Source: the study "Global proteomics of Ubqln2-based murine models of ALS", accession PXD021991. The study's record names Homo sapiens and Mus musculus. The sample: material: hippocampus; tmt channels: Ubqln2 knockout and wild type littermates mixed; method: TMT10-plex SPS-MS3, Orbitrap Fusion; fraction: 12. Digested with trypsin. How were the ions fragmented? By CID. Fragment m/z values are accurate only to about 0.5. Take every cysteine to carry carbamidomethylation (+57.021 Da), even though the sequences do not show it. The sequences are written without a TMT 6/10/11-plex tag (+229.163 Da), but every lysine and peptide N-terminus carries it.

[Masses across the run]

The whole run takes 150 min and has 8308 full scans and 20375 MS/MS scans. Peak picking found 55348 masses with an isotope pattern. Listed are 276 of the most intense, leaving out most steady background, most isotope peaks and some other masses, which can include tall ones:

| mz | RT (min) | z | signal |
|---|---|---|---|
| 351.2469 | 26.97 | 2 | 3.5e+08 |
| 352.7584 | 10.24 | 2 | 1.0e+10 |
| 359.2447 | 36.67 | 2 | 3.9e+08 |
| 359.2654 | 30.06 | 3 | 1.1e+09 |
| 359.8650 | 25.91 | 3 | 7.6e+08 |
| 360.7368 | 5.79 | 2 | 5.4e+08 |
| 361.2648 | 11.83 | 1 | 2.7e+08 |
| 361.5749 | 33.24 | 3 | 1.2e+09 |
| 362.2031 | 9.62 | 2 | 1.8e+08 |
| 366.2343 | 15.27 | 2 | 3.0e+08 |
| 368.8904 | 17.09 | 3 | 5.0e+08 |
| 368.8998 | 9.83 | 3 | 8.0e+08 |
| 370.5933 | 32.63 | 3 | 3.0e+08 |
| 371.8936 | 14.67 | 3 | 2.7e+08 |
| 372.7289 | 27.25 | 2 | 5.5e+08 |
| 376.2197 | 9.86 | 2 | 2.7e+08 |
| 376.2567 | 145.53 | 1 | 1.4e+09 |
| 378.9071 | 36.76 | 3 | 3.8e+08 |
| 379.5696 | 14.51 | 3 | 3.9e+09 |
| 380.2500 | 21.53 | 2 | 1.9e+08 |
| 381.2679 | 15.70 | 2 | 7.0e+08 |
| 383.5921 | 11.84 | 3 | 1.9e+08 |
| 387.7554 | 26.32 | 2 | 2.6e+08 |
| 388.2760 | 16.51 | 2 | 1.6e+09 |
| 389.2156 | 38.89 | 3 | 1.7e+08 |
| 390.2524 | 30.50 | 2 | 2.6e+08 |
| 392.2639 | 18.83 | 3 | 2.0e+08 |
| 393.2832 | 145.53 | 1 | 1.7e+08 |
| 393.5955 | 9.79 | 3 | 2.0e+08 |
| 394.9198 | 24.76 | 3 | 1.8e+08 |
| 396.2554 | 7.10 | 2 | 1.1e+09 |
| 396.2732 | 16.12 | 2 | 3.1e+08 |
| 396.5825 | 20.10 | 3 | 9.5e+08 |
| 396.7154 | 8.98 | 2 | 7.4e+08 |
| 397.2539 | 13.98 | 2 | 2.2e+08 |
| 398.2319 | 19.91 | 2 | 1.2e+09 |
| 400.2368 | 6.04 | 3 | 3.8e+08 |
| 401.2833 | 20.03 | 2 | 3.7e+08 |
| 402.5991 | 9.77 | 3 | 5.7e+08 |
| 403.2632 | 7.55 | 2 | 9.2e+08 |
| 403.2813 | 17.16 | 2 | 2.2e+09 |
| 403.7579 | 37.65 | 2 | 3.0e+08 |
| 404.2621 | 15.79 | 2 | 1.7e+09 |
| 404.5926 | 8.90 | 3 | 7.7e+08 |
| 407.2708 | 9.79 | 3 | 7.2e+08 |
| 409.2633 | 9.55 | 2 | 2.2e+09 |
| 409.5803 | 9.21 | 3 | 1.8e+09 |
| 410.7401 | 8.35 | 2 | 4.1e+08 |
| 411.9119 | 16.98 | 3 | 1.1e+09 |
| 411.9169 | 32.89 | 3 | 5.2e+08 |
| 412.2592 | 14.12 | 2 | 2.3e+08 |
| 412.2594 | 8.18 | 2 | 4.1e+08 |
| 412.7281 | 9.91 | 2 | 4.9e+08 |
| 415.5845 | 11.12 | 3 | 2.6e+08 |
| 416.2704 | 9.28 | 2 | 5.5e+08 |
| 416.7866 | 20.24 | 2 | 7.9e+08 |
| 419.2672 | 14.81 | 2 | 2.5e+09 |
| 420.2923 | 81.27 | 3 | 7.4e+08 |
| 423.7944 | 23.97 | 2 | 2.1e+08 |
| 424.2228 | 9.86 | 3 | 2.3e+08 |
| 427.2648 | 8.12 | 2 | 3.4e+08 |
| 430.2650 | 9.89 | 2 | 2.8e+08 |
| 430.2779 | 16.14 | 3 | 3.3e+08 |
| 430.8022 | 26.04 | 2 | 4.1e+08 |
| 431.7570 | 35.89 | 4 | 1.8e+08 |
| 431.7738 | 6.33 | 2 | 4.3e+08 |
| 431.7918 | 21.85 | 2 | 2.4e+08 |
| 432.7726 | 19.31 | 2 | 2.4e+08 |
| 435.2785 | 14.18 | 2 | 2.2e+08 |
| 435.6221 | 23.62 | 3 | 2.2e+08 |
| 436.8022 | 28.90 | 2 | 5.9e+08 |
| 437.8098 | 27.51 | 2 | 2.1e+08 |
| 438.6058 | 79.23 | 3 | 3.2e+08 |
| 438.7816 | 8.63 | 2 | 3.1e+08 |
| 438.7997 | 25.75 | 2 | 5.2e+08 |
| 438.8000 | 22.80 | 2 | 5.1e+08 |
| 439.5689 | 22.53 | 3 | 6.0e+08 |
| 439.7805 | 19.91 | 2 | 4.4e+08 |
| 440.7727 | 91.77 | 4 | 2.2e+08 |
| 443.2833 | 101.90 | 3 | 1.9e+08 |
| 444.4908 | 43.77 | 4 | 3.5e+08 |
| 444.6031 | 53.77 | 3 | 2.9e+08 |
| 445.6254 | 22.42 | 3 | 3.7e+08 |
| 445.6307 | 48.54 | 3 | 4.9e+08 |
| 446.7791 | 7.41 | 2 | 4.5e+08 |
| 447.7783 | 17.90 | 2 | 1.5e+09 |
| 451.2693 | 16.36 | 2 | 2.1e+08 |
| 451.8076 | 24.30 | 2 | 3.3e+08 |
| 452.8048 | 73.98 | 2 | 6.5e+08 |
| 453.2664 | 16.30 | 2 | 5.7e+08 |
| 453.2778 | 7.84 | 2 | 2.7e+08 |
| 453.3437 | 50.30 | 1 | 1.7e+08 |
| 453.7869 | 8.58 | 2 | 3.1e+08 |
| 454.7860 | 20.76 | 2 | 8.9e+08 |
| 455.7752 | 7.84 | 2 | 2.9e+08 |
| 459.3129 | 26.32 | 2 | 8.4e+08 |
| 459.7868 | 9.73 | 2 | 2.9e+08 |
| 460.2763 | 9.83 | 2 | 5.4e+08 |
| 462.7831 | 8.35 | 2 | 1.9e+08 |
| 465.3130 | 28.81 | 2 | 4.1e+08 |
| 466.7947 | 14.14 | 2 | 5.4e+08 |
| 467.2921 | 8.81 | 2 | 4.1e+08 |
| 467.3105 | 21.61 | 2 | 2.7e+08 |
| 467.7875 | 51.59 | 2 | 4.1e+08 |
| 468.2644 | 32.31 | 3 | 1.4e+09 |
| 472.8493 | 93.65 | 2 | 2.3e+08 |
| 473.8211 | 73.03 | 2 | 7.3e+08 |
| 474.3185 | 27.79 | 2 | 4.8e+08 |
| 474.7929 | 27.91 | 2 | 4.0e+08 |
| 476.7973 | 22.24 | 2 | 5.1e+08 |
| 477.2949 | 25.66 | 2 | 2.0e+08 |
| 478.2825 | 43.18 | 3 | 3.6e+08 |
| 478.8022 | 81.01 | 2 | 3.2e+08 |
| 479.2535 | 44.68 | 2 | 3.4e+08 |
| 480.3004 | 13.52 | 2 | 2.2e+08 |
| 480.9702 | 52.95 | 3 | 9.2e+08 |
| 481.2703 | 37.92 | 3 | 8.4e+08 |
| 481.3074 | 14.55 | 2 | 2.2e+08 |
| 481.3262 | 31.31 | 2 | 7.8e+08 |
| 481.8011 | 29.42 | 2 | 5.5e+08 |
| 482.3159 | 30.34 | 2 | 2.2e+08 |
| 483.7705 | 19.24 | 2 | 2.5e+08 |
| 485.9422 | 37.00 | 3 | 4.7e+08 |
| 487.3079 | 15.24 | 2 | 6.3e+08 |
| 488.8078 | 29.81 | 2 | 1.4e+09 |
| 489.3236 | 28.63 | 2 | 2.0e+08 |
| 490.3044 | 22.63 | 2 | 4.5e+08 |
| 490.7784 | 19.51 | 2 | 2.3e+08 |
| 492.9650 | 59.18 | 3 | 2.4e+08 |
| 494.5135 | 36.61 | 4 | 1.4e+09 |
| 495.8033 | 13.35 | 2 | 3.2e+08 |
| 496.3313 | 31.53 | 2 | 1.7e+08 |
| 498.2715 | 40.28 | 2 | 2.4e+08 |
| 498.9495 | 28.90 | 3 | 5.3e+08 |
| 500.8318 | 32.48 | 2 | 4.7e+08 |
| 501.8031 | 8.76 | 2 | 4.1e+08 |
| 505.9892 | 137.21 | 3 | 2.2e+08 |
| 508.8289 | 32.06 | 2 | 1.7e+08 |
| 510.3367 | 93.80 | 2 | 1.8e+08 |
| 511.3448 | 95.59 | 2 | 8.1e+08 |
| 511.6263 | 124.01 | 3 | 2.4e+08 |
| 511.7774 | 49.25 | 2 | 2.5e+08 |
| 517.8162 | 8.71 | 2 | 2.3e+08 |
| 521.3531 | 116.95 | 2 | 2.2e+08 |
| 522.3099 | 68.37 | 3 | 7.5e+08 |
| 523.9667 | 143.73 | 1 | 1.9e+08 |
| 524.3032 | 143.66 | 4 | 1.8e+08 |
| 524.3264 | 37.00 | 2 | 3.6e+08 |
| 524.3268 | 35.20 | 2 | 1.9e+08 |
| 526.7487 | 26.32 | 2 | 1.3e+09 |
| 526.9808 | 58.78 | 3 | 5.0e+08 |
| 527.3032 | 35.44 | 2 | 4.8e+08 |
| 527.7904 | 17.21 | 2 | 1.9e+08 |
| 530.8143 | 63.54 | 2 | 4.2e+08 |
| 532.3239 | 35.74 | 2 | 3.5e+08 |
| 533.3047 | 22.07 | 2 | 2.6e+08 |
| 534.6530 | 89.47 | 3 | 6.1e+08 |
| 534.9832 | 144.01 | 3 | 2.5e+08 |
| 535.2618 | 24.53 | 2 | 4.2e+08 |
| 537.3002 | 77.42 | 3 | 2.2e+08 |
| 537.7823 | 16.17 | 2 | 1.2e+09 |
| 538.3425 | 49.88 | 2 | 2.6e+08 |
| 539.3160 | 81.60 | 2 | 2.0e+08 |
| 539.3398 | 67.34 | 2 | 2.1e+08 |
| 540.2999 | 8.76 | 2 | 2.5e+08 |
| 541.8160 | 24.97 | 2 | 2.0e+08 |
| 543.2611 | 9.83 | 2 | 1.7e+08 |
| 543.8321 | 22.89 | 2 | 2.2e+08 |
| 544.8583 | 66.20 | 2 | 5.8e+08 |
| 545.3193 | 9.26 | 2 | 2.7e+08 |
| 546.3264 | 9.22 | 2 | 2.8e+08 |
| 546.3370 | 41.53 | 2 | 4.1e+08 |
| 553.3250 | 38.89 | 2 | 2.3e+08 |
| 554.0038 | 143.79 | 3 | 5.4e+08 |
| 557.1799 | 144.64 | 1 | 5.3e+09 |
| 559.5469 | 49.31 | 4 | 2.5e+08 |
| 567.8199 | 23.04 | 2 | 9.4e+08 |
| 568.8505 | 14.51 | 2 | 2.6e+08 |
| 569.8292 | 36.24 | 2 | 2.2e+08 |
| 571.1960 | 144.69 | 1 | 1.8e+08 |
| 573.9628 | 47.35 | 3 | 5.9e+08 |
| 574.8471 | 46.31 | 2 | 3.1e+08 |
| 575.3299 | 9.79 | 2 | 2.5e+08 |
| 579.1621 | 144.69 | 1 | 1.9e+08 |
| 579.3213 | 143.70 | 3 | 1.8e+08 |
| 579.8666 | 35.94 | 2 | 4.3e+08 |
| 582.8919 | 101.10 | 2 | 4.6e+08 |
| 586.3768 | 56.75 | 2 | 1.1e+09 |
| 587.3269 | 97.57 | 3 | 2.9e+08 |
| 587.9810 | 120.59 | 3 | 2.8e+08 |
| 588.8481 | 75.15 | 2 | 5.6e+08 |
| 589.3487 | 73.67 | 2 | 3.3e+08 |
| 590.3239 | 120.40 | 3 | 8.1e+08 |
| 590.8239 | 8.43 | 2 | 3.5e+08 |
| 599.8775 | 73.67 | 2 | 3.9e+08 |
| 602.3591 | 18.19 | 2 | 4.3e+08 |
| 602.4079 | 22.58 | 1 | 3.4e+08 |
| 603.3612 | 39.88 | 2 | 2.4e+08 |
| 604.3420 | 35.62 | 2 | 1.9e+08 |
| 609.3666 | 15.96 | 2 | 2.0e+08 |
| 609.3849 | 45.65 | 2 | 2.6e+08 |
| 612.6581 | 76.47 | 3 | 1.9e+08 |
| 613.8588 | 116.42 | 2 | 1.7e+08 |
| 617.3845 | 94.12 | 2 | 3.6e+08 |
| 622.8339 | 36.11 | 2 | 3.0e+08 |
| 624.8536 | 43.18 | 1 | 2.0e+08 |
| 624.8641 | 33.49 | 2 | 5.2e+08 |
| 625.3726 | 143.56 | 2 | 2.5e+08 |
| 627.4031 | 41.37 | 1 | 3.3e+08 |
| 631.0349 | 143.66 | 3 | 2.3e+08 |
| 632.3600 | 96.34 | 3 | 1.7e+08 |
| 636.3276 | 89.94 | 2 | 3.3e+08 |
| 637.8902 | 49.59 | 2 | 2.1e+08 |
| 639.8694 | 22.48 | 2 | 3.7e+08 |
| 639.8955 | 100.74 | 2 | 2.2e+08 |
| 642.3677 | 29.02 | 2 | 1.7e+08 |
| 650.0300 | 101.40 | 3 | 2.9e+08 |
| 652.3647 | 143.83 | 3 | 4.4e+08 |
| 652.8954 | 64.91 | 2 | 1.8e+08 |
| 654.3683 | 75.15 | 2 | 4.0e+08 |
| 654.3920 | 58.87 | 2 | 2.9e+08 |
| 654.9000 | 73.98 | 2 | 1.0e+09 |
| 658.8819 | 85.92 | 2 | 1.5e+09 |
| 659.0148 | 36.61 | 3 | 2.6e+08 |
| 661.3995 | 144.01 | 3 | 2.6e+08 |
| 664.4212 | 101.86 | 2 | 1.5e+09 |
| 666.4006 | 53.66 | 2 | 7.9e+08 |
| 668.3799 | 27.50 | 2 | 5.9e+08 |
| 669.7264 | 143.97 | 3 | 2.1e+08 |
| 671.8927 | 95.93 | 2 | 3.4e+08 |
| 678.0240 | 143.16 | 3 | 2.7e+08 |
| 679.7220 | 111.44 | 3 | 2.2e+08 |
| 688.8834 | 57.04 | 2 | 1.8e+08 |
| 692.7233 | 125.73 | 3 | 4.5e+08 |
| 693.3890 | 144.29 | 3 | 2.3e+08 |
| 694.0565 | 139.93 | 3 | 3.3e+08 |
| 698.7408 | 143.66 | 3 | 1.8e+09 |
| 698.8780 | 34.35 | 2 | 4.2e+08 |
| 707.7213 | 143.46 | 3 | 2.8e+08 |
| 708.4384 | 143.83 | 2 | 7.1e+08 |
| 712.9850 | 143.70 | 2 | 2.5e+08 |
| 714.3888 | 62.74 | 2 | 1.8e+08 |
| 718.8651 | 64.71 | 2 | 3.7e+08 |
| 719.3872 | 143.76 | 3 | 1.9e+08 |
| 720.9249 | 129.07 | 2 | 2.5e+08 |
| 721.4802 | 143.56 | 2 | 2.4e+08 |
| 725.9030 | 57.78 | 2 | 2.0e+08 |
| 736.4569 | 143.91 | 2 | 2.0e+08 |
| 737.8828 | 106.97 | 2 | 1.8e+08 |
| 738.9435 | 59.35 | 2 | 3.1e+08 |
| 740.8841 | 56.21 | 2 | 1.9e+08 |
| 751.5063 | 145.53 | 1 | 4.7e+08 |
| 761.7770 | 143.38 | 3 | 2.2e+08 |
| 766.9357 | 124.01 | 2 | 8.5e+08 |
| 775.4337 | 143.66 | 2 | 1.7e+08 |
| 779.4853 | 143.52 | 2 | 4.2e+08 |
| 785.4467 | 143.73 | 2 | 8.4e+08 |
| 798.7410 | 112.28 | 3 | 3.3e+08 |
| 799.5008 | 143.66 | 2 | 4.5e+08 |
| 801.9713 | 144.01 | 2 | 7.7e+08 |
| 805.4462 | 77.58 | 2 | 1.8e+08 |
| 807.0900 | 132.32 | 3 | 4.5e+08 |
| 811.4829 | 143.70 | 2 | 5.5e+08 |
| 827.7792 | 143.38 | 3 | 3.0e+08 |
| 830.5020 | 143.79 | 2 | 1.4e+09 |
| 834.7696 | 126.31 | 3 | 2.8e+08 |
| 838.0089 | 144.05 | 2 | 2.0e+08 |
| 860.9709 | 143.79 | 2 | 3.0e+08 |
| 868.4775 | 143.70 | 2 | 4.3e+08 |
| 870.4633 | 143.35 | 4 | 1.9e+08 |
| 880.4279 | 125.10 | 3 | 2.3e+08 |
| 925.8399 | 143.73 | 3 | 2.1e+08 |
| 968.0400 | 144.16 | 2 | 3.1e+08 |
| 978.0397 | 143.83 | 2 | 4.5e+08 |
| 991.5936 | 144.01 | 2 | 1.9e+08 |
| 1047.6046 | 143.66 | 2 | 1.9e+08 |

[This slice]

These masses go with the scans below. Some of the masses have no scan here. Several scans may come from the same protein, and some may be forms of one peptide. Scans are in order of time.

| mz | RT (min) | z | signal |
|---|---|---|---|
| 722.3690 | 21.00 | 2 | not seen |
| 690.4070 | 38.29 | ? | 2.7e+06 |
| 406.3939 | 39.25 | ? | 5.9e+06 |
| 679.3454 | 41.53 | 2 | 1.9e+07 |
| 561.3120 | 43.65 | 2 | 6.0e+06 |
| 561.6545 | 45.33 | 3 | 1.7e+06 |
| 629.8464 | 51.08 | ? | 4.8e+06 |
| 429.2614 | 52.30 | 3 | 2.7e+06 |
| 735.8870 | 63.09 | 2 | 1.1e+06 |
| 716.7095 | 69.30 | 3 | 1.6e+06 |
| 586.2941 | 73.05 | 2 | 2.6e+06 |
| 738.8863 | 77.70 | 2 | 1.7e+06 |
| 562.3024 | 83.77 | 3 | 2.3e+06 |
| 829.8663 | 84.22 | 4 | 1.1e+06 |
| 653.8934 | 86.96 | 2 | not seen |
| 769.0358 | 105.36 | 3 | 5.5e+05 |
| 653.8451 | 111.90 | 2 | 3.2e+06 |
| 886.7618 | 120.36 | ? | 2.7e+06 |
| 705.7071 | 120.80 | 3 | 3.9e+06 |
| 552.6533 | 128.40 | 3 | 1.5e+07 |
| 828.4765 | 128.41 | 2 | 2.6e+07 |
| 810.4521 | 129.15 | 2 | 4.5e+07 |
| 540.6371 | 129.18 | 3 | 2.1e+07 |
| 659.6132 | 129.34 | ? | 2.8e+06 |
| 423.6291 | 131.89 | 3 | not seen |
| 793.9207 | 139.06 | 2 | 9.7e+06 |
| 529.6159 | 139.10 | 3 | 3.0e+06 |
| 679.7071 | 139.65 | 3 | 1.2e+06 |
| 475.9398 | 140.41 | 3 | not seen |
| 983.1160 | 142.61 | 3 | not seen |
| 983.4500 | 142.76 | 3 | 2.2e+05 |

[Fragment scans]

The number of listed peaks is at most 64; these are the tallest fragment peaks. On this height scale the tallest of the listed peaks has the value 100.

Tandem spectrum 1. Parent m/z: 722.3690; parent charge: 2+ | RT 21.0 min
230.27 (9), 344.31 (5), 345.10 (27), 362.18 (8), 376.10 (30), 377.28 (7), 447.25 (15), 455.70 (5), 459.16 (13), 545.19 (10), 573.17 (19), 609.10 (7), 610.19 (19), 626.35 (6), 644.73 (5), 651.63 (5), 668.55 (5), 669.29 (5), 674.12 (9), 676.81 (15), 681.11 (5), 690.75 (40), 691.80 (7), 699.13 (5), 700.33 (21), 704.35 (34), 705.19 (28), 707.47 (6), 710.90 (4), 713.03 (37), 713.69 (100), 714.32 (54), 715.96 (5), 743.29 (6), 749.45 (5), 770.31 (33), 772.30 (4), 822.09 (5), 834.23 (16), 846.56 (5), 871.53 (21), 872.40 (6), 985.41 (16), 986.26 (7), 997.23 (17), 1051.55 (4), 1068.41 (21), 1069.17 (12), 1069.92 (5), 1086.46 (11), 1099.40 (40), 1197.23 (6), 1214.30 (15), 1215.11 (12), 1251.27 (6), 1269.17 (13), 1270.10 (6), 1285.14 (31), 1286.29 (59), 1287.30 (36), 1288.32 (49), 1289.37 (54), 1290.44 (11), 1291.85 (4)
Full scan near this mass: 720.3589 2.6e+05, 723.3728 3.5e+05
Shortlist:
#1 DNNTCYAK | almost certain, 99%
Peak identities: parent-H2O++ at 713.69, parent-NH3++ at 714.32, y7 at 1099.40, y4 at 770.31, y1 at 376.10, b1 at 345.10, y5 at 871.53, b7 at 1068.41, y3 at 610.19, b3 at 573.17, b6 at 997.23, y6 at 985.41, b5 at 834.23, y2 at 447.25, b2 at 459.16, a3 at 545.19, b4 at 674.12, y1 iso1 at 377.28, y6 iso1 at 986.26, y5 iso1 at 872.40

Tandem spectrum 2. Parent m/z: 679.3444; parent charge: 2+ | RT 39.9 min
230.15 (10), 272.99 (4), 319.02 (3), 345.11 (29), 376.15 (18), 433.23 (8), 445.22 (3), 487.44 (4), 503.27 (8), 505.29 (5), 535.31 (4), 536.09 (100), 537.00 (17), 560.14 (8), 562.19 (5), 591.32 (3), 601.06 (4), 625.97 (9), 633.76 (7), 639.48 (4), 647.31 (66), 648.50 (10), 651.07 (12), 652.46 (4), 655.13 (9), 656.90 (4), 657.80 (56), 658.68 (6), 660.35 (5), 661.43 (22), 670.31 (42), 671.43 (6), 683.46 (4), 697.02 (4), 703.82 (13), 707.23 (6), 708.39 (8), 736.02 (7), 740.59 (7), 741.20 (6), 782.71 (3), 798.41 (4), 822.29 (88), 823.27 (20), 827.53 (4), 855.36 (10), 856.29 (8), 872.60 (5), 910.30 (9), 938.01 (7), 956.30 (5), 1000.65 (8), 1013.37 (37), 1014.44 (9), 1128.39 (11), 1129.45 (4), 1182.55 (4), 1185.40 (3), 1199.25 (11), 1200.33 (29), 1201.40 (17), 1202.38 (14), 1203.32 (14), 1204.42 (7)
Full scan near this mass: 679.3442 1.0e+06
Shortlist:
#1 DGTGFDCK | almost certain, 99%
Peak identities: y2 at 536.09, b6 at 822.29, parent-H2O++ at 670.31, y7 at 1013.37, b1 at 345.11, b6 iso1 at 823.27, y1 at 376.15, y2 iso1 at 537.00, y5 at 855.36, y7 iso1 at 1014.44, b3 at 503.27, b4 at 560.14, b5 at 707.23, y6 at 956.30, y4 at 798.41

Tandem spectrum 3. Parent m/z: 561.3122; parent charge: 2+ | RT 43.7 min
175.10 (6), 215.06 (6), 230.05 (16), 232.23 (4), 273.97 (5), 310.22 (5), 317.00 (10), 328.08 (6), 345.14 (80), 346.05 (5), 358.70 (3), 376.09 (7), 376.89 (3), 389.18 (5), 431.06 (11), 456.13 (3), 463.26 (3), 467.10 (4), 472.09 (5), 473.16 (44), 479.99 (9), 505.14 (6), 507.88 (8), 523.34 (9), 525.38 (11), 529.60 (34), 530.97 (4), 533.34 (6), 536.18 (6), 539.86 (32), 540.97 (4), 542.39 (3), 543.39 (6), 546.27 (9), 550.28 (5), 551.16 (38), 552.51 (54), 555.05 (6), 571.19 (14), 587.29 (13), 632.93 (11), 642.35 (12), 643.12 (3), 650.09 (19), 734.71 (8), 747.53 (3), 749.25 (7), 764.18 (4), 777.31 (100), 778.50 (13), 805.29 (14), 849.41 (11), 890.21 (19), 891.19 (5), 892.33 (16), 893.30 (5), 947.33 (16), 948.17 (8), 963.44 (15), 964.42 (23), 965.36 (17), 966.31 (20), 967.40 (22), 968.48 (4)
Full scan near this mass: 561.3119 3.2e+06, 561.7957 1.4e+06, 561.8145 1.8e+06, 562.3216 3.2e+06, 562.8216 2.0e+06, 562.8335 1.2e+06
Shortlist:
#1 SYAPELGR | more likely than not, 80%
Peak identities: b5 at 777.31, y3 at 345.14, parent-H2O++ at 552.51, b3 at 551.16, b7 at 947.33, y5 at 571.19, y7 at 805.29, b5 iso1 at 778.50, y6 at 642.35, b1 at 317.00, a3 at 523.34, b7 iso1 at 948.17, a5 at 749.25, y2-NH3 at 215.06, y1 at 175.10, y3-NH3 at 328.08, y4-H2O at 456.13

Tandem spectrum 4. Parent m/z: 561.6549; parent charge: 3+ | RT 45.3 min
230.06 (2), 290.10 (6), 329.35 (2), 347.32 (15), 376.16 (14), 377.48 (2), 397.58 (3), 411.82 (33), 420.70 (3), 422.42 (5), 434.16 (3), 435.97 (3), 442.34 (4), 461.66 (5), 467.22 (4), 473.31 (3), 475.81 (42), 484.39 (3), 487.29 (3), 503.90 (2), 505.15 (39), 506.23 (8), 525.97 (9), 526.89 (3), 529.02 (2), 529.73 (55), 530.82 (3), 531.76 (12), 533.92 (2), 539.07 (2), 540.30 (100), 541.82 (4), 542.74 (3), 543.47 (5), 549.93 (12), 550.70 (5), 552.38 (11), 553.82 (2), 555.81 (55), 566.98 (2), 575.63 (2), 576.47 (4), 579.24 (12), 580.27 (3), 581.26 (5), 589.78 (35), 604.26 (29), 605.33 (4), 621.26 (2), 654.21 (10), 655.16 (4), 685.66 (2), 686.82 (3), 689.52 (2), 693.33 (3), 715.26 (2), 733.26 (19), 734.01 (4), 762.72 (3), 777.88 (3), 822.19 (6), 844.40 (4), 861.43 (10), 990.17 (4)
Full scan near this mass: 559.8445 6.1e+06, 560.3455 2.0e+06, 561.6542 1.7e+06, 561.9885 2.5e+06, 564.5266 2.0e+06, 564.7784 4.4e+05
Shortlist:
#1 VLHNEQEVEK | almost certain, 99%
Peak identities: b7++ at 540.30, parent-H2O+++ at 555.81, b6++ at 475.81, y2 at 505.15, b8++ at 589.78, b5++ at 411.82, y3 at 604.26, y4 at 733.26, b4++ at 347.32, y1 at 376.16, b7-NH3++ or b7-H2O++ at 531.76, b3 at 579.24, b9++ at 654.21, y5 at 861.43, y2 iso1 at 506.23, b3++ at 290.10, y3 iso1 at 605.33, b2 at 442.34, b4 at 693.33, b3 iso1 at 580.27, y8++ at 621.26, y4-H2O at 715.26

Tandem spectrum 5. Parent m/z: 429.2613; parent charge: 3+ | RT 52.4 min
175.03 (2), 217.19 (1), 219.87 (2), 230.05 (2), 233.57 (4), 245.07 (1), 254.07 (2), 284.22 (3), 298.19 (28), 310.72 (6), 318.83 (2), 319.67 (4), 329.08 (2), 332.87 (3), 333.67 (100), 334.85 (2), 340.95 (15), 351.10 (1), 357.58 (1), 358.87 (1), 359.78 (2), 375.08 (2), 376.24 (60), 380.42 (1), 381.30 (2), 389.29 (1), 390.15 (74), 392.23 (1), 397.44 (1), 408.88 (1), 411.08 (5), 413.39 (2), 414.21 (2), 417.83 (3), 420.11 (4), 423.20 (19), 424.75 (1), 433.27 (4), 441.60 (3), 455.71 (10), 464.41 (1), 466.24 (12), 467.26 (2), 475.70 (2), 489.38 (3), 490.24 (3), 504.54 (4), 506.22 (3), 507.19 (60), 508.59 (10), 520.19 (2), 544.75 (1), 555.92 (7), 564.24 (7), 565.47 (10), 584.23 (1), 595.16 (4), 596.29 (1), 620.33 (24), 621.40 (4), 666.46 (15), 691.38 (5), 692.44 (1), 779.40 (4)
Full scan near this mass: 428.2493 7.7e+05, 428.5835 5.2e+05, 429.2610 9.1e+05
Shortlist:
#1 VHEALMK | almost certain, 99%
Peak identities: b4++ at 333.67, b5++ at 390.15, y1 at 376.24, y2 at 507.19, b3++ at 298.19, y3 at 620.33, parent-H2O+++ at 423.20, b4 at 666.46, b2 at 466.24, b6++ at 455.71, y3++ at 310.72, y4 at 691.38, b3 at 595.16, b5 at 779.40, y3 iso1 at 621.40, b2++ at 233.57, y2-NH3 at 490.24, y2++ at 254.07, b2 iso1 at 467.26, b3 iso1 at 596.29, y4 iso1 at 692.44

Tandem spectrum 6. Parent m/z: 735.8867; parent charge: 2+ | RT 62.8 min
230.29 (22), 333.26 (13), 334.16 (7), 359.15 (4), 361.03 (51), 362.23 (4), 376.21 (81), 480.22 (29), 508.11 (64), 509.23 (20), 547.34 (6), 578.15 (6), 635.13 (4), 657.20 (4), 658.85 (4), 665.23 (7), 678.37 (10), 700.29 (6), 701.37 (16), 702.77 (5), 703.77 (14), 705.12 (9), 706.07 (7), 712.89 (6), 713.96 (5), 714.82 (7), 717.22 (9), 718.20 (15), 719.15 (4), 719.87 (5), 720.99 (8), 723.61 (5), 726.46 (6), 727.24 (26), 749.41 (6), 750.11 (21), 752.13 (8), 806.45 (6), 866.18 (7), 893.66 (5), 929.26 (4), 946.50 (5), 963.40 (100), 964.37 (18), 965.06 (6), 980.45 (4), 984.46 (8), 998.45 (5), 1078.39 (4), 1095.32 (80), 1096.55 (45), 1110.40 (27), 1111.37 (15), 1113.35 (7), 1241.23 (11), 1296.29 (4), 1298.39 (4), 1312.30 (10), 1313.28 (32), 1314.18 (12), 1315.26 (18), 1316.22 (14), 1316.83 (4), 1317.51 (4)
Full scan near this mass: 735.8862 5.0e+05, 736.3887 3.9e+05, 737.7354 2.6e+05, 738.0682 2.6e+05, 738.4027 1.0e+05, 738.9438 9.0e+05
Shortlist:
#1 MFPNSSSDK | almost certain, 99%
Peak identities: y7 at 963.40, y1 at 376.21, b8 at 1095.32, b2 at 508.11, b1 at 361.03, a2 at 480.22, y8 at 1110.40, b2 iso1 at 509.23, y7 iso1 at 964.37, y8 iso1 at 1111.37, y4++ at 333.26, y5 at 752.13, y6 at 866.18, y4 at 665.23, y3 at 578.15, y1-NH3 at 359.15, b7 at 980.45, b8-NH3 at 1078.39

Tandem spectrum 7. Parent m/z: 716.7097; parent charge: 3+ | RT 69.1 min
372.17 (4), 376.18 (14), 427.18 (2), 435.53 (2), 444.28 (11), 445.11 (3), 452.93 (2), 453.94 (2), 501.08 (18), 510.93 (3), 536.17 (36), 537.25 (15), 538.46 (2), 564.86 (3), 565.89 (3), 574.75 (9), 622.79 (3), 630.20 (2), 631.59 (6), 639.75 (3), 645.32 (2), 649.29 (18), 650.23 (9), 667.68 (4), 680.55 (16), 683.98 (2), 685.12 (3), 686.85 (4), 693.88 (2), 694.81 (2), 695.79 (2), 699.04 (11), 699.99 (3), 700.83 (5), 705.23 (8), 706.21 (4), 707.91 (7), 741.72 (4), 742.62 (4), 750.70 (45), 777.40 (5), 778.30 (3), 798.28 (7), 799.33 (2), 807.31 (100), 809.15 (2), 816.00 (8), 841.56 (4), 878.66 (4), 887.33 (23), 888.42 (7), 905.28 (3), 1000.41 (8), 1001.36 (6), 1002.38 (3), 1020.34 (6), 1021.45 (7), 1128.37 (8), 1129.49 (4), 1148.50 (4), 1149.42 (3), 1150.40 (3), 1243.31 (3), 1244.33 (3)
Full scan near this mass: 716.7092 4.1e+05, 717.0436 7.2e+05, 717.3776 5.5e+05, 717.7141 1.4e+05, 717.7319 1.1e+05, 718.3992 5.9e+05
Shortlist:
#1 AAGTDGNALQDQQLCK | almost certain, 99%
Peak identities: b14++ at 807.31, b13++ at 750.70, y2 at 536.17, b8 at 887.33, b9++ at 501.08, y3 at 649.29, y2 iso1 at 537.25, y1 at 376.18, b8++ at 444.28, y3 iso1 at 650.23, y7++ at 574.75, b9 at 1000.41, b9 iso1 at 1001.36, y6 at 1020.34, y4 at 777.40, y7 at 1148.50, b2 at 372.17, y4 iso1 at 778.30, y7 iso1 at 1149.42, b5 at 645.32

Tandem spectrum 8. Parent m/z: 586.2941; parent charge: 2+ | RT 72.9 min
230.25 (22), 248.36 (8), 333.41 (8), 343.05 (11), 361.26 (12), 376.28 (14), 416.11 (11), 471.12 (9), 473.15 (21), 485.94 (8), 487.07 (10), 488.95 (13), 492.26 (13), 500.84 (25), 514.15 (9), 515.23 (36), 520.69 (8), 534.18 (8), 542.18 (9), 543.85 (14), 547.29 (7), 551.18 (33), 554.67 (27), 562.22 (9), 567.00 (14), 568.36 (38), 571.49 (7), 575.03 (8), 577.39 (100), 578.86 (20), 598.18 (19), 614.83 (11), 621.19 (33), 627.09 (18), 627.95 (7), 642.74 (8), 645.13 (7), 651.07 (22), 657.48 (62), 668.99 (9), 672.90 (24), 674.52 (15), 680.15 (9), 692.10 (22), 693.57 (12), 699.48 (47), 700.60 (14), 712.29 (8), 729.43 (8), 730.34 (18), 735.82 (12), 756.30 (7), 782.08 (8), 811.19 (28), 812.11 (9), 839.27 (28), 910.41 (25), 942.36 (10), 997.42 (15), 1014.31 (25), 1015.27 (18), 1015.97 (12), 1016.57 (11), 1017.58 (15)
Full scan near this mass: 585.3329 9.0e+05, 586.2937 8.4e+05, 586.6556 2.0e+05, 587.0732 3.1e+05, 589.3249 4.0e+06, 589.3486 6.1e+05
Shortlist:
#1 MMEAFASR | almost certain, 99%
Peak identities: parent-H2O++ at 577.39, b3 at 621.19, y5 at 551.18, b5 at 839.27, y7 at 811.19, b6 at 910.41, b4 at 692.10, b7 at 997.42, b2 at 492.26, b1 at 361.26, y6 at 680.15, y7 iso1 at 812.11, y5-NH3 at 534.18

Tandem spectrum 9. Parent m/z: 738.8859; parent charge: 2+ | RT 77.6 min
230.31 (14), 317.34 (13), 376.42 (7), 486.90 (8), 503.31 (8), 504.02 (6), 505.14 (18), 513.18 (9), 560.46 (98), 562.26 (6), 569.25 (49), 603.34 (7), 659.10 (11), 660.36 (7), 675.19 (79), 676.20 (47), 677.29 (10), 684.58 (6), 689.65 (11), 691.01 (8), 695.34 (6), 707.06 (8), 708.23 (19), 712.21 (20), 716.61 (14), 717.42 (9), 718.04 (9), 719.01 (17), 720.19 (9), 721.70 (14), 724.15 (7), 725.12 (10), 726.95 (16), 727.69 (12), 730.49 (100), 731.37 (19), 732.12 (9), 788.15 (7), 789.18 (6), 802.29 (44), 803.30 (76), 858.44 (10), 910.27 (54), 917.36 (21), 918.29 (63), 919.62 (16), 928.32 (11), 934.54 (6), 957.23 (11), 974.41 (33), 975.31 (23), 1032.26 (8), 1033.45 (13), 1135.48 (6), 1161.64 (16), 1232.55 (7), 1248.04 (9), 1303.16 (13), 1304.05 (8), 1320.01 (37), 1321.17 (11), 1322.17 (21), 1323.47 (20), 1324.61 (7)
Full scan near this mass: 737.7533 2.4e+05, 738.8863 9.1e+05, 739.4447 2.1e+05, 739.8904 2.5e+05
Shortlist:
#1 SQDDISVWAAR | highly likely, 95%
Peak identities: b4 at 675.19, y7 at 802.29, b7 at 974.41, b7 iso1 at 975.31, y8 at 917.36, y9 at 1032.26, y4 at 503.31, b5 at 788.15

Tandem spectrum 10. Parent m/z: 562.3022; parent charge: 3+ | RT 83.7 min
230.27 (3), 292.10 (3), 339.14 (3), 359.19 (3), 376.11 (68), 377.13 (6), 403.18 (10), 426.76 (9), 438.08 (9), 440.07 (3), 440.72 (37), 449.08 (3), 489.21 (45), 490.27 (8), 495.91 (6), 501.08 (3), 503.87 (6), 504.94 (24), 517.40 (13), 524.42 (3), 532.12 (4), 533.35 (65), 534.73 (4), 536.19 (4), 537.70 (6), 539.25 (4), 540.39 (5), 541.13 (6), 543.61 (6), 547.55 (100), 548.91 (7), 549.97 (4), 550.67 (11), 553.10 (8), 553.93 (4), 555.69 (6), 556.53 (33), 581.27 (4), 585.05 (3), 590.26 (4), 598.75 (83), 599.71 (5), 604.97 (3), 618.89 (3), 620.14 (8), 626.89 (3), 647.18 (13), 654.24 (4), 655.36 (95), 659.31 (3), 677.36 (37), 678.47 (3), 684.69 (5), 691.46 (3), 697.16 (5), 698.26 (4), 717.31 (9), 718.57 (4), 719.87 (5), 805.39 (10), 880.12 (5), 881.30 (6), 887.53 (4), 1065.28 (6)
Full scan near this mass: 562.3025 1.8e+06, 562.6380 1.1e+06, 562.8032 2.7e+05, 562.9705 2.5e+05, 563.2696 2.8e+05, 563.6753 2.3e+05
Shortlist:
#1 CVNNYQGMLK | almost certain, 99%
Peak identities: b9++ at 655.36, y8++ or b8++ at 598.75, y1 at 376.11, b7++ at 533.35, b2 or y2 at 489.21, y4 at 677.36, b5++ at 440.72, parent-H2O+++ at 556.53, b6++ at 504.94, y5++ at 403.18, y5 at 805.39, b4 at 717.31, y3 at 620.14, y1 iso1 at 377.13, y4-H2O at 659.31, y4++ at 339.14, y4 iso1 at 678.47

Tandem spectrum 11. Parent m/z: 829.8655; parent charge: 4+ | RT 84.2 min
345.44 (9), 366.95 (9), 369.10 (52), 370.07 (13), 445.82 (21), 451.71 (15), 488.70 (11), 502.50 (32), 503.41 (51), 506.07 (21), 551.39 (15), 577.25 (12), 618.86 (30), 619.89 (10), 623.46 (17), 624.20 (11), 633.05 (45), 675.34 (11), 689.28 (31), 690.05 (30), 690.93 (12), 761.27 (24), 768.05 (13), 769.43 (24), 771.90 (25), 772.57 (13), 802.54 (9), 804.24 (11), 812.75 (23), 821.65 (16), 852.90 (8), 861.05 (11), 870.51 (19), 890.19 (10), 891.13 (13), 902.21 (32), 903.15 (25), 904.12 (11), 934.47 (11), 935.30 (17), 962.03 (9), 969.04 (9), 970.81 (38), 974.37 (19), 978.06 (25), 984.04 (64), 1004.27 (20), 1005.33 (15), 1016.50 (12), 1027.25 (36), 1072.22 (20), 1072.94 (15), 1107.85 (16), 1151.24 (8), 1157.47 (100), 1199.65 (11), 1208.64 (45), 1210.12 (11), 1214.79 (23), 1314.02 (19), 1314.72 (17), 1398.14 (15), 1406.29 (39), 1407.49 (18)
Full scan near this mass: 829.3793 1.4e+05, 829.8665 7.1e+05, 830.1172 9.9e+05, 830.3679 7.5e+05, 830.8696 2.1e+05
Shortlist:
#1 FCSHENPYLCSNECDASNPDLAHPPR | almost certain, 99%
Peak identities: y20++ or y11-NH3 at 1157.47, y3 at 369.10, b8++ at 633.05, b22++ at 1406.29, y17++ at 970.81, y18++ at 1027.25, y8 at 902.21, b6++ at 502.50, b9++ at 689.28, b4 at 761.27, b10++ at 769.43, b11++ at 812.75, y4 at 506.07, b5++ at 445.82, b15++ at 1072.22, b6 at 1004.27, b20++ at 1314.02, b7++ at 551.39, b6 iso1 at 1005.33, y8++ at 451.71, y3 iso1 at 370.07, y5 at 577.25, y9 at 1016.50, b13++ at 934.47, b3 at 624.20, b5 or y16++ at 890.19, b17++ at 1151.24

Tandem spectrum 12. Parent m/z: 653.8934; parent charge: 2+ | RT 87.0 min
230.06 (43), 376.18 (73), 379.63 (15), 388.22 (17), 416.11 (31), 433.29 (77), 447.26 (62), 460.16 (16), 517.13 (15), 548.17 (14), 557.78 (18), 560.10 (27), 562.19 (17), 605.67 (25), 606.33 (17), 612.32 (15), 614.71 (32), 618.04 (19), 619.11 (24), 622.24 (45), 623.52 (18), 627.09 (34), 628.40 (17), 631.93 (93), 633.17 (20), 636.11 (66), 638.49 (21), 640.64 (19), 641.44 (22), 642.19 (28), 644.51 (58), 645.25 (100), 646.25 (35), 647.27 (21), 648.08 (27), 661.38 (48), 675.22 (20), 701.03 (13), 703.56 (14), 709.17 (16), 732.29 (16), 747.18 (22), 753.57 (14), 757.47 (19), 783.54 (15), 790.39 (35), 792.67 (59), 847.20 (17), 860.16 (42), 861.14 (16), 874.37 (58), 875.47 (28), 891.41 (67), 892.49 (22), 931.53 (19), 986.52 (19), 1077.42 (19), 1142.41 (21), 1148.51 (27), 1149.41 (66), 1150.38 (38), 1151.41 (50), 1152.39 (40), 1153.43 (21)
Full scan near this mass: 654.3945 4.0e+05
Shortlist:
#1 WTETIAK | almost certain, 99%
Peak identities: y1 at 376.18, y6 at 891.41, y2 at 447.26, parent-H2O++ at 644.51, y4 at 661.38, y5 at 790.39, b1 at 416.11, y6 iso1 at 892.49, b4 at 747.18, b6 at 931.53, a1 at 388.22, b2 at 517.13

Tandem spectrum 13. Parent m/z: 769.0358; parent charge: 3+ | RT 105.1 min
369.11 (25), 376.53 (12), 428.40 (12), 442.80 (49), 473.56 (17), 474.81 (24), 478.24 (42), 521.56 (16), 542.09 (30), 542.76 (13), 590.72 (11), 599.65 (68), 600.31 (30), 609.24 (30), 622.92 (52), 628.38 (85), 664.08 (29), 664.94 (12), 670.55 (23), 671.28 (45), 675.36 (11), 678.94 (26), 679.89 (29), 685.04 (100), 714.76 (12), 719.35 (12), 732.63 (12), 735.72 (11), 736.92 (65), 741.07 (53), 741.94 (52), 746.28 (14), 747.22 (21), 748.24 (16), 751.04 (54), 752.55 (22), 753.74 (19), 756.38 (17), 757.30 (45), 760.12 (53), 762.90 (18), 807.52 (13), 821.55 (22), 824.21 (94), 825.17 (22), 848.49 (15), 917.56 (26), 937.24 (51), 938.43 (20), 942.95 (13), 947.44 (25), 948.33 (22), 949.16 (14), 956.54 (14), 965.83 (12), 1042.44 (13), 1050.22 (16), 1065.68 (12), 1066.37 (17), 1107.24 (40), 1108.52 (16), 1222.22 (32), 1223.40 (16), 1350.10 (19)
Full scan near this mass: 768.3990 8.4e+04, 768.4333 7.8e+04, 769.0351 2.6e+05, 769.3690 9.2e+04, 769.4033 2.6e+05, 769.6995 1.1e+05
Shortlist:
#1 ELHQFAQDGLICQDMDR | almost certain, 99%
Peak identities: b10++ at 685.04, y6 at 824.21, b9++ at 628.38, b8++ at 599.65, b11++ at 741.07, y7 at 937.24, b5++ at 442.80, b6++ at 478.24, y9 at 1107.24, y10 at 1222.22, b3 at 609.24, b7++ at 542.09, y5 at 664.08, y15++ at 917.56, b4++ at 369.11, b12++ at 821.55, y6 iso1 at 825.17, y7 iso1 at 938.43, parent-H2O+++ at 762.90, y8 at 1050.22, y10 iso1 at 1223.40, b14++ at 942.95, b16++ at 1065.68, y5 iso1 at 664.94

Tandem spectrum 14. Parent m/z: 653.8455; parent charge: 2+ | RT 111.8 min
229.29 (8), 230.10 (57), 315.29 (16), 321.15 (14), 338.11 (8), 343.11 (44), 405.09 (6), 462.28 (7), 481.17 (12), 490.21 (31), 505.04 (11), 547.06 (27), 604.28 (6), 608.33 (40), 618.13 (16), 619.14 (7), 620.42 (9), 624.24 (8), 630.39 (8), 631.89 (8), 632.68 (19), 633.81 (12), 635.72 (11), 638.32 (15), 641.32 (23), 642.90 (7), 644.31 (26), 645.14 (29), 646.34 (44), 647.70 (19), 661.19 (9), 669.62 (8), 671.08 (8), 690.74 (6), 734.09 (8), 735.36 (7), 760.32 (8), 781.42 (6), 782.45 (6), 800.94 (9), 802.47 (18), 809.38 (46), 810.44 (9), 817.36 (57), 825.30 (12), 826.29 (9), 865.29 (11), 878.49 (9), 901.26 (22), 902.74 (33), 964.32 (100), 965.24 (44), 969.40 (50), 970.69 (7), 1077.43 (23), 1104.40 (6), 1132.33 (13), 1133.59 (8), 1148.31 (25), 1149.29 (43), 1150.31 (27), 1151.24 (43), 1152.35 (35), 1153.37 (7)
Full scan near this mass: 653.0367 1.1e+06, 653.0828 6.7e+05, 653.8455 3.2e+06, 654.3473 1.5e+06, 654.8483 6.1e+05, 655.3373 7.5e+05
Shortlist:
#1 LFGVYCYR | almost certain, 99%
Peak identities: y7 at 964.32, y6 at 817.36, b6 at 969.40, b5 at 809.38, b4 at 646.34, y7 iso1 at 965.24, b1 at 343.11, b2 at 490.21, a1 at 315.29, y2-NH3 at 321.15, b7 at 1132.33, y3-NH3 at 481.17, y4 at 661.19, b5 iso1 at 810.44, y2 at 338.11, y5 at 760.32, a2 at 462.28, a5 at 781.42, a7 at 1104.40

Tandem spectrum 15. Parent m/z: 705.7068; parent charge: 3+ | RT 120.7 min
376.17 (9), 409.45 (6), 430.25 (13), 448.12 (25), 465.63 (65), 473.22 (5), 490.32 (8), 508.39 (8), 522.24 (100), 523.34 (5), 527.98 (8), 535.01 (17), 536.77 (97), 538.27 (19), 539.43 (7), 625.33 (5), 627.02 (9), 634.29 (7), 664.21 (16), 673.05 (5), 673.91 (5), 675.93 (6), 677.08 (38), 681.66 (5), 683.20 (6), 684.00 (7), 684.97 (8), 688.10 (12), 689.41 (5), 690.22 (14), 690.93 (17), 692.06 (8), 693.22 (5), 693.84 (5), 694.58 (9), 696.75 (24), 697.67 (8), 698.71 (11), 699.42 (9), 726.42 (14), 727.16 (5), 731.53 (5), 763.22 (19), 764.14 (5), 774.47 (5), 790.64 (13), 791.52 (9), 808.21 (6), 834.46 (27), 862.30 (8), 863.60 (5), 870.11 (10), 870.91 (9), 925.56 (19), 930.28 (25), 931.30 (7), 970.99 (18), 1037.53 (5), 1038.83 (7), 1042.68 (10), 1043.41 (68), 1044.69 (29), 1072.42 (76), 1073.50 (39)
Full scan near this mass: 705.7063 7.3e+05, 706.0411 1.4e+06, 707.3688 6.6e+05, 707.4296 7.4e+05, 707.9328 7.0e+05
Shortlist:
#1 NQDSGQAIPLVVESCIR | almost certain, 99%
Peak identities: b8++ at 522.24, y9++ at 536.77, y9 at 1072.42, b8 at 1043.41, b7++ at 465.63, y9 iso1 at 1073.50, b11++ at 677.08, b14++ at 834.46, y3 at 448.12, b7 at 930.28, y6 at 763.22, b16++ at 970.99, y4 at 535.01, y5 at 664.21, b12++ at 726.42, b13++ at 790.64, y7 at 862.30, b7 iso1 at 931.30, y6 iso1 at 764.14

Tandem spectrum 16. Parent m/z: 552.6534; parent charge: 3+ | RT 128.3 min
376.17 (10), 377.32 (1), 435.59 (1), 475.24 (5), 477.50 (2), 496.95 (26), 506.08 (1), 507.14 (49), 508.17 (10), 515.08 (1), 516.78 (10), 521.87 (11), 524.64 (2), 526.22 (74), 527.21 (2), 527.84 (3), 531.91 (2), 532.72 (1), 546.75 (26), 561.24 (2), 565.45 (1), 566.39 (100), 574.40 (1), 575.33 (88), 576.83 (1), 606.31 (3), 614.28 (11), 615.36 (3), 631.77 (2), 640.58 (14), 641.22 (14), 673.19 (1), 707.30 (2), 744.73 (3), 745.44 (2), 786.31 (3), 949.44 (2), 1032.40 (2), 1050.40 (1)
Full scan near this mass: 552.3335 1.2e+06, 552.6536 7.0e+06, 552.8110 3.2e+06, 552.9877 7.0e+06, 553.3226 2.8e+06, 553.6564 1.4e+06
Shortlist:
#1 VTNELYTVMK | almost certain, 99%
Peak identities: b8-H2O++ at 566.39, b8++ at 575.33, b7++ or b3-H2O at 526.22, y2 at 507.14, parent-H2O+++ at 546.75, b9++ at 641.22, y8++ at 614.28, y2 iso1 at 508.17, y1 at 376.17, b7-H2O++ at 516.78, b6++ at 475.24, y3 at 606.31, b5 at 786.31, b6 at 949.44, b9-H2O++ at 631.77, y4 at 707.30, b7-H2O at 1032.40, y1 iso1 at 377.32

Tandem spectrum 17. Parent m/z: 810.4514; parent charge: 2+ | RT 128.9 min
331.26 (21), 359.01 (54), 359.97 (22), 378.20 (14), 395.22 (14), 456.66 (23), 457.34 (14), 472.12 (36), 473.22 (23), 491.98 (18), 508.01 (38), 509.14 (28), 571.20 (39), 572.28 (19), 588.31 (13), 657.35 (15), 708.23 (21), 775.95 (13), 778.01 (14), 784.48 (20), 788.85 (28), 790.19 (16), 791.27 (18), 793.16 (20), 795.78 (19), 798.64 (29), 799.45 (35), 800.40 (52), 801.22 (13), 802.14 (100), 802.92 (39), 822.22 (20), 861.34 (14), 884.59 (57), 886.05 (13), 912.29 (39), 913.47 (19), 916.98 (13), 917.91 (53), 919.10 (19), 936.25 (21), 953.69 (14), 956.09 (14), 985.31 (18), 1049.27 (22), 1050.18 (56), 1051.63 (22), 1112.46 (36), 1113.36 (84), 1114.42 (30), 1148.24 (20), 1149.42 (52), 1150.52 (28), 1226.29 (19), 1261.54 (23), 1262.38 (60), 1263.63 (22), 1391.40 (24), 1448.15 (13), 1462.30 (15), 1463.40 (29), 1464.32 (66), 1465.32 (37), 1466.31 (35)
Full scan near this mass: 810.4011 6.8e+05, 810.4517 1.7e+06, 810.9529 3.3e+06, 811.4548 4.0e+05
Shortlist:
#1 ELVNNLAEIYGR | almost certain, 99%
Peak identities: b1 at 359.01, b3 at 571.20, b6 at 912.29, y4 at 508.01, b2 at 472.12, b8 at 1112.46, b5 at 799.45, y11 at 1261.54, y9 at 1049.27, y6 at 708.23, b3 iso1 at 572.28, b6 iso1 at 913.47, a4 at 657.35

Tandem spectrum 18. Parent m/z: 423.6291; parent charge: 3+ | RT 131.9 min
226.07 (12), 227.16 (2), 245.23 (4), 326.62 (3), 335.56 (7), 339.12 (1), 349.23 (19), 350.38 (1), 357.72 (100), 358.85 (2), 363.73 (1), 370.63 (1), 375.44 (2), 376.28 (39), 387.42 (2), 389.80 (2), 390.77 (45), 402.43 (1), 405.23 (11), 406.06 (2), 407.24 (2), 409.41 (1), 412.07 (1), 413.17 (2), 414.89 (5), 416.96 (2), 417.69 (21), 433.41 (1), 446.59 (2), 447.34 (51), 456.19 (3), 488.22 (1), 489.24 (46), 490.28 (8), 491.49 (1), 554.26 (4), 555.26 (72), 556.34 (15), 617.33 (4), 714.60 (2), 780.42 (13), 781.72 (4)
Shortlist:
#1 IIVPQLK | almost certain, 98%
Peak identities: y4++ at 357.72, b3 at 555.26, b6++ at 447.34, y2 at 489.24, b5++ at 390.77, y1 at 376.28, parent-H2O+++ at 417.69, b3 iso1 at 556.34, b5 at 780.42, y2 iso1 at 490.28, y2++ at 245.23, y3 at 617.33, b4++ at 326.62, b2 at 456.19, y4 at 714.60

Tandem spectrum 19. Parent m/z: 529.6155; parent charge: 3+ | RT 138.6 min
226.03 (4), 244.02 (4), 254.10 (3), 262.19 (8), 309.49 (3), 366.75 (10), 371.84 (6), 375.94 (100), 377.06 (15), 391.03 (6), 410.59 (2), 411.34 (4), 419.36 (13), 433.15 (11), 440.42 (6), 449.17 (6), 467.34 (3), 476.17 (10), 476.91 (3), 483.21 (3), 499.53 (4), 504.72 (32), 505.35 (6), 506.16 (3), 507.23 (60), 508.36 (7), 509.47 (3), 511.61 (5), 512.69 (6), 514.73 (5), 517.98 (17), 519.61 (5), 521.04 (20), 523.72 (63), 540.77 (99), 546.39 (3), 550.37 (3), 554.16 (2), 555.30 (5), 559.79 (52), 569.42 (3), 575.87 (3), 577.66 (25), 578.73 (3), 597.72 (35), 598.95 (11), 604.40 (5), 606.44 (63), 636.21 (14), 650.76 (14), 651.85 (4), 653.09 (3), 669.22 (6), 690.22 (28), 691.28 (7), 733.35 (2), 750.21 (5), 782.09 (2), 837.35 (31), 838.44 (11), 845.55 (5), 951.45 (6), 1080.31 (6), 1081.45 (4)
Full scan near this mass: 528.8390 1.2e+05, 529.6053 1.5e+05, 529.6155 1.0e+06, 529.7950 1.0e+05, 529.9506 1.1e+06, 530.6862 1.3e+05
Shortlist:
#1 TMDIFNEMK | almost certain, 99%
Peak identities: y4++ at 375.94, b7++ at 540.77, b8++ at 606.44, parent-H2O+++ at 523.72, y2 at 507.23, b5 at 837.35, b4 at 690.22, y3 at 636.21, b5++ at 419.36, b5 iso1 at 838.44, y4-H2O++ at 366.75, b6++ at 476.17, b4 iso1 at 691.28, y2 iso1 at 508.36, b6 at 951.45, y5++ at 449.17, y4 at 750.21, y2++ at 254.10

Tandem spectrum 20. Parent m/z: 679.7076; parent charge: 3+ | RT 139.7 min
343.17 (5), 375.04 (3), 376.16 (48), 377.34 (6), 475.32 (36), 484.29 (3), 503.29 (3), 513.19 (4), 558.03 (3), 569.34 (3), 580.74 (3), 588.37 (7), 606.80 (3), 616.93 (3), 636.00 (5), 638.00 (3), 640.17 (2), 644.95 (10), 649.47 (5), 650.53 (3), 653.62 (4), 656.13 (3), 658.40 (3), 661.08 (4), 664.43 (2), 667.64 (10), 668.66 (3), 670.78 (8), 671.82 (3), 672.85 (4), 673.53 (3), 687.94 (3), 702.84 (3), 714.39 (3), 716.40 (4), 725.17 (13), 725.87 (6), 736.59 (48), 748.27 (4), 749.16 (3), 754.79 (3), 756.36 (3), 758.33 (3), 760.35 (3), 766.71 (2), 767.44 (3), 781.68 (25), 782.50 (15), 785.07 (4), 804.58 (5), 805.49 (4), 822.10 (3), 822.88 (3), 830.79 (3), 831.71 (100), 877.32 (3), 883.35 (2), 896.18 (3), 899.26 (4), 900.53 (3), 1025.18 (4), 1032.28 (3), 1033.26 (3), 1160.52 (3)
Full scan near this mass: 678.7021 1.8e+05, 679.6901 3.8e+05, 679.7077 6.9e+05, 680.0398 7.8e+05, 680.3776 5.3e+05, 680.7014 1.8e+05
Shortlist:
#1 LPFTNTEQECLVK | almost certain, 99%
Peak identities: b12++ at 831.71, y1 at 376.16, y2 at 475.32, b11++ at 781.68, b10++ at 725.17, b9++ at 644.95, y3 at 588.37, y1 iso1 at 377.34, b1 at 343.17, b8++ at 580.74, y6++ at 503.29, b8 at 1160.52

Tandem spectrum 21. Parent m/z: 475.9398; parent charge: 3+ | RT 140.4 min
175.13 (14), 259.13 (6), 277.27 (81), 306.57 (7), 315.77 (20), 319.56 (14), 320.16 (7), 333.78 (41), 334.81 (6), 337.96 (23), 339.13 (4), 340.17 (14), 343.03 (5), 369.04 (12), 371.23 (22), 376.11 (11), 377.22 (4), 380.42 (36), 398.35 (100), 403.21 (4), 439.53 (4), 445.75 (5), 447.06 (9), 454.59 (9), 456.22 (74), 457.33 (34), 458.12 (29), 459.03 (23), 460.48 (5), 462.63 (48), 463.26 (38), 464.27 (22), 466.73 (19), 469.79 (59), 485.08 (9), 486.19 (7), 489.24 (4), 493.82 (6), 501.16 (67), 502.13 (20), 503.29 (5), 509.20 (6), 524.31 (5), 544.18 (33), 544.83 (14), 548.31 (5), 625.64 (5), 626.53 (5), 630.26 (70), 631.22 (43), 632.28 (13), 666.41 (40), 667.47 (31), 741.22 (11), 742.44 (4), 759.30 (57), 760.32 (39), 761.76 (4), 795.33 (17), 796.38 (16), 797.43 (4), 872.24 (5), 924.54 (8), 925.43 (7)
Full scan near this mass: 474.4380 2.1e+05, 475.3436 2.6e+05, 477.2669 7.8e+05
Shortlist:
#1 LLPLEEYYR with an M+1 precursor | almost certain, 99%
Peak identities: b5++ at 398.35, b2 at 456.22, y4 at 630.26, y3 at 501.16, parent-H2O+++ at 469.79, y5 at 759.30, b6++ at 462.63, b4++ at 333.78, b4 at 666.41, y5++ at 380.42, b7++ at 544.18, y5-H2O++ at 371.23, y3 iso1 at 502.13, y4++ at 315.77, b5 at 795.33, y1 at 175.13, y5-H2O at 741.22, y7++ at 485.08, b6 at 924.54, y2-H2O at 320.16, y4-H2O++ at 306.57, y6 at 872.24

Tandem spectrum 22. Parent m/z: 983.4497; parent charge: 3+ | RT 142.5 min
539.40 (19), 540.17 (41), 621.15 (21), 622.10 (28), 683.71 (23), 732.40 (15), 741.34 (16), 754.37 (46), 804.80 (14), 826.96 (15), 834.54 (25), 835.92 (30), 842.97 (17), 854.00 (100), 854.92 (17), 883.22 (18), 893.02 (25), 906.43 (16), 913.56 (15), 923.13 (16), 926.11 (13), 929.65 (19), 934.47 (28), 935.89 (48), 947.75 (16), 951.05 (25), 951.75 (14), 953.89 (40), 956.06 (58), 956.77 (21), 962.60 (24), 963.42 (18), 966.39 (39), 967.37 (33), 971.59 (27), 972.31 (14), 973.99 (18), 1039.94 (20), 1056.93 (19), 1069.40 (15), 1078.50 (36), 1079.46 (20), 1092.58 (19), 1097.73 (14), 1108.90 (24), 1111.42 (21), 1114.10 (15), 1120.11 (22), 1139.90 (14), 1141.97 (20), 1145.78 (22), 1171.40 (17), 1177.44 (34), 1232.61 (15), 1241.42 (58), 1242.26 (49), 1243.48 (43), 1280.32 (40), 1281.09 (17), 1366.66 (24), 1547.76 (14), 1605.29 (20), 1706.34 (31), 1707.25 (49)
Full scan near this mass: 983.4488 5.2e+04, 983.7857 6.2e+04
Shortlist:
#1 YTPYPNLYPDQSPSEDWTMEER with an M+1 precursor | about even, 60%
Peak identities: y14++ at 854.00, b8 at 1241.42, b8 iso1 at 1242.26, b4 at 754.37, y7 at 966.39, b7 at 1078.50, y11 at 1366.66, y11++ at 683.71, b7 iso1 at 1079.46, b17++ at 1141.97, b16-H2O++ or y17-H2O++ at 1039.94, y18++ at 1097.73

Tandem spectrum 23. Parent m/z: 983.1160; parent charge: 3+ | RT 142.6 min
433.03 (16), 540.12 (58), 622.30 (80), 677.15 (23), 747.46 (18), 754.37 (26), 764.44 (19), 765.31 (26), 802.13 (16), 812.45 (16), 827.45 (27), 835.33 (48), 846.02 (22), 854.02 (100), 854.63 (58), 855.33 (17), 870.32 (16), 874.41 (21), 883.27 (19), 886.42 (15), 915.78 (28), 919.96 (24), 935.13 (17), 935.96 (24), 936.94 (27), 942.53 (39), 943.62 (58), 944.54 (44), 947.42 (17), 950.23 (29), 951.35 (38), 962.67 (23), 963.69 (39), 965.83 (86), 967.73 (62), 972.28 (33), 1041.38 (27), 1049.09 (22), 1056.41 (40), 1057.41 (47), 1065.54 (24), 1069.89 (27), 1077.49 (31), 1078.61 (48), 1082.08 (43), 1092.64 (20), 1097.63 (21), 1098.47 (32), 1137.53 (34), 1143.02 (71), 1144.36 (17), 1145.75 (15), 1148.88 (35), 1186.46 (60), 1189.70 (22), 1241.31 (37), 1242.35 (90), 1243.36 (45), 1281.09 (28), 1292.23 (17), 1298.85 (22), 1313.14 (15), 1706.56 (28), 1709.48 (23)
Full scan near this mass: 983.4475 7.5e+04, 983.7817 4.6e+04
Shortlist:
#1 YTPYPNLYPDQSPSEDWTMEER | highly likely, 90%
Peak identities: y14++ at 854.02, b12++ at 835.33, b7 at 1078.61, y14 at 1706.56, b4 at 754.37, y17++ or b16++ at 1049.09, y18++ at 1097.63, b13-H2O++ at 874.41, b13++ at 883.27, b6-H2O at 947.42, y3 at 433.03

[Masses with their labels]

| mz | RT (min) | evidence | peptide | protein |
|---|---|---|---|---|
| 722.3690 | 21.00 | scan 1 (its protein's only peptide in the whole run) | DNNTCYAK | Txnrd3 (rests on one peptide) |
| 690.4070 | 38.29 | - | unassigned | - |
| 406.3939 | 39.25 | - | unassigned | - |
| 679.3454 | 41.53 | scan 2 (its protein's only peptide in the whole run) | DGTGFDCK | Dmxl2 (rests on one peptide) |
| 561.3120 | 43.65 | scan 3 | SYAPELGR (uncertain) | - |
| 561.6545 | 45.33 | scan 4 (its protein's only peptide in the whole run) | VLHNEQEVEK | Lig3 (rests on one peptide) |
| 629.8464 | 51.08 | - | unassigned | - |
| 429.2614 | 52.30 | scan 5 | VHEALMK | Slc4a10 |
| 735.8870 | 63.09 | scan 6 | MFPNSSSDK | Srgap3 |
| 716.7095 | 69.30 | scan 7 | AAGTDGNALQDQQLCK | Arap2 |
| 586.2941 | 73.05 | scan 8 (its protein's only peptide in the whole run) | MMEAFASR | Cyth3 (rests on one peptide) |
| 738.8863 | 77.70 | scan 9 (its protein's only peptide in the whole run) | SQDDISVWAAR | Matn4 (rests on one peptide) |
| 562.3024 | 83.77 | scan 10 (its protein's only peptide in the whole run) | CVNNYQGMLK | Tiprl (rests on one peptide) |
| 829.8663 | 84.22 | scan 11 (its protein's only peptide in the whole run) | FCSHENPYLCSNECDASNPDLAHPPR | Ntng2 (rests on one peptide) |
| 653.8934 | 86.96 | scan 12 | WTETIAK | Arap2 |
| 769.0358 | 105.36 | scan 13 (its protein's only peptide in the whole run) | ELHQFAQDGLICQDMDR | Nup188 (rests on one peptide) |
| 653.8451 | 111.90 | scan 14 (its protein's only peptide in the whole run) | LFGVYCYR | Hapln4 (rests on one peptide) |
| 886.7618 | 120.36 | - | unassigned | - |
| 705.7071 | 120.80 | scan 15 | NQDSGQAIPLVVESCIR | Srgap3 |
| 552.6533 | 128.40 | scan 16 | VTNELYTVMK | Srgap3 |
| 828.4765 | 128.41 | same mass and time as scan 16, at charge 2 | VTNELYTVMK | Srgap3 |
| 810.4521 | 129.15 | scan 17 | ELVNNLAEIYGR | Ehd3 |
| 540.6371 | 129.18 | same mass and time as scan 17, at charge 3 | ELVNNLAEIYGR | Ehd3 |
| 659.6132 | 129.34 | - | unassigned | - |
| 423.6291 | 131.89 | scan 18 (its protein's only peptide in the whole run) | IIVPQLK | Amt (rests on one peptide) |
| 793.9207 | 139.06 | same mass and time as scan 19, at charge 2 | TMDIFNEMK | Rtn4 |
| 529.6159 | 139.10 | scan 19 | TMDIFNEMK | Rtn4 |
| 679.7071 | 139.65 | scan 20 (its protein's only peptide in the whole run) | LPFTNTEQECLVK | Ahctf1 (rests on one peptide) |
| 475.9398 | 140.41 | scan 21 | LLPLEEYYR with an M+1 precursor | Ehd3 |
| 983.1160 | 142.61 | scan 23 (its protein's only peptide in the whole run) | YTPYPNLYPDQSPSEDWTMEER | Clcn6 (rests on one peptide) |
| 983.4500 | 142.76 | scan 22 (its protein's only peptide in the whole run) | YTPYPNLYPDQSPSEDWTMEER with an M+1 precursor (uncertain) | Clcn6, if the peptide is right (rests on one peptide) |

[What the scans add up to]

- Scans 6, 15 and 16: 3 peptides of SLIT-ROBO Rho GTPase activating protein 3 (Srgap3, E9QN14). These scans cover residues 156-165, 488-504 and 1063-1071 of its 1075 residues.
- Scans 7 and 12: 2 peptides of Arf-GAP with Rho-GAP domain, ANK repeat and PH domain-containing protein 2 (Arap2, Q8BZ05). These scans cover residues 992-998 and 1108-1123 of its 1703 residues.
- Scans 17 and 21: 2 peptides of EH domain-containing protein 3 (Ehd3, Q9QXY6). These scans cover residues 33-41 and 330-341 of its 535 residues.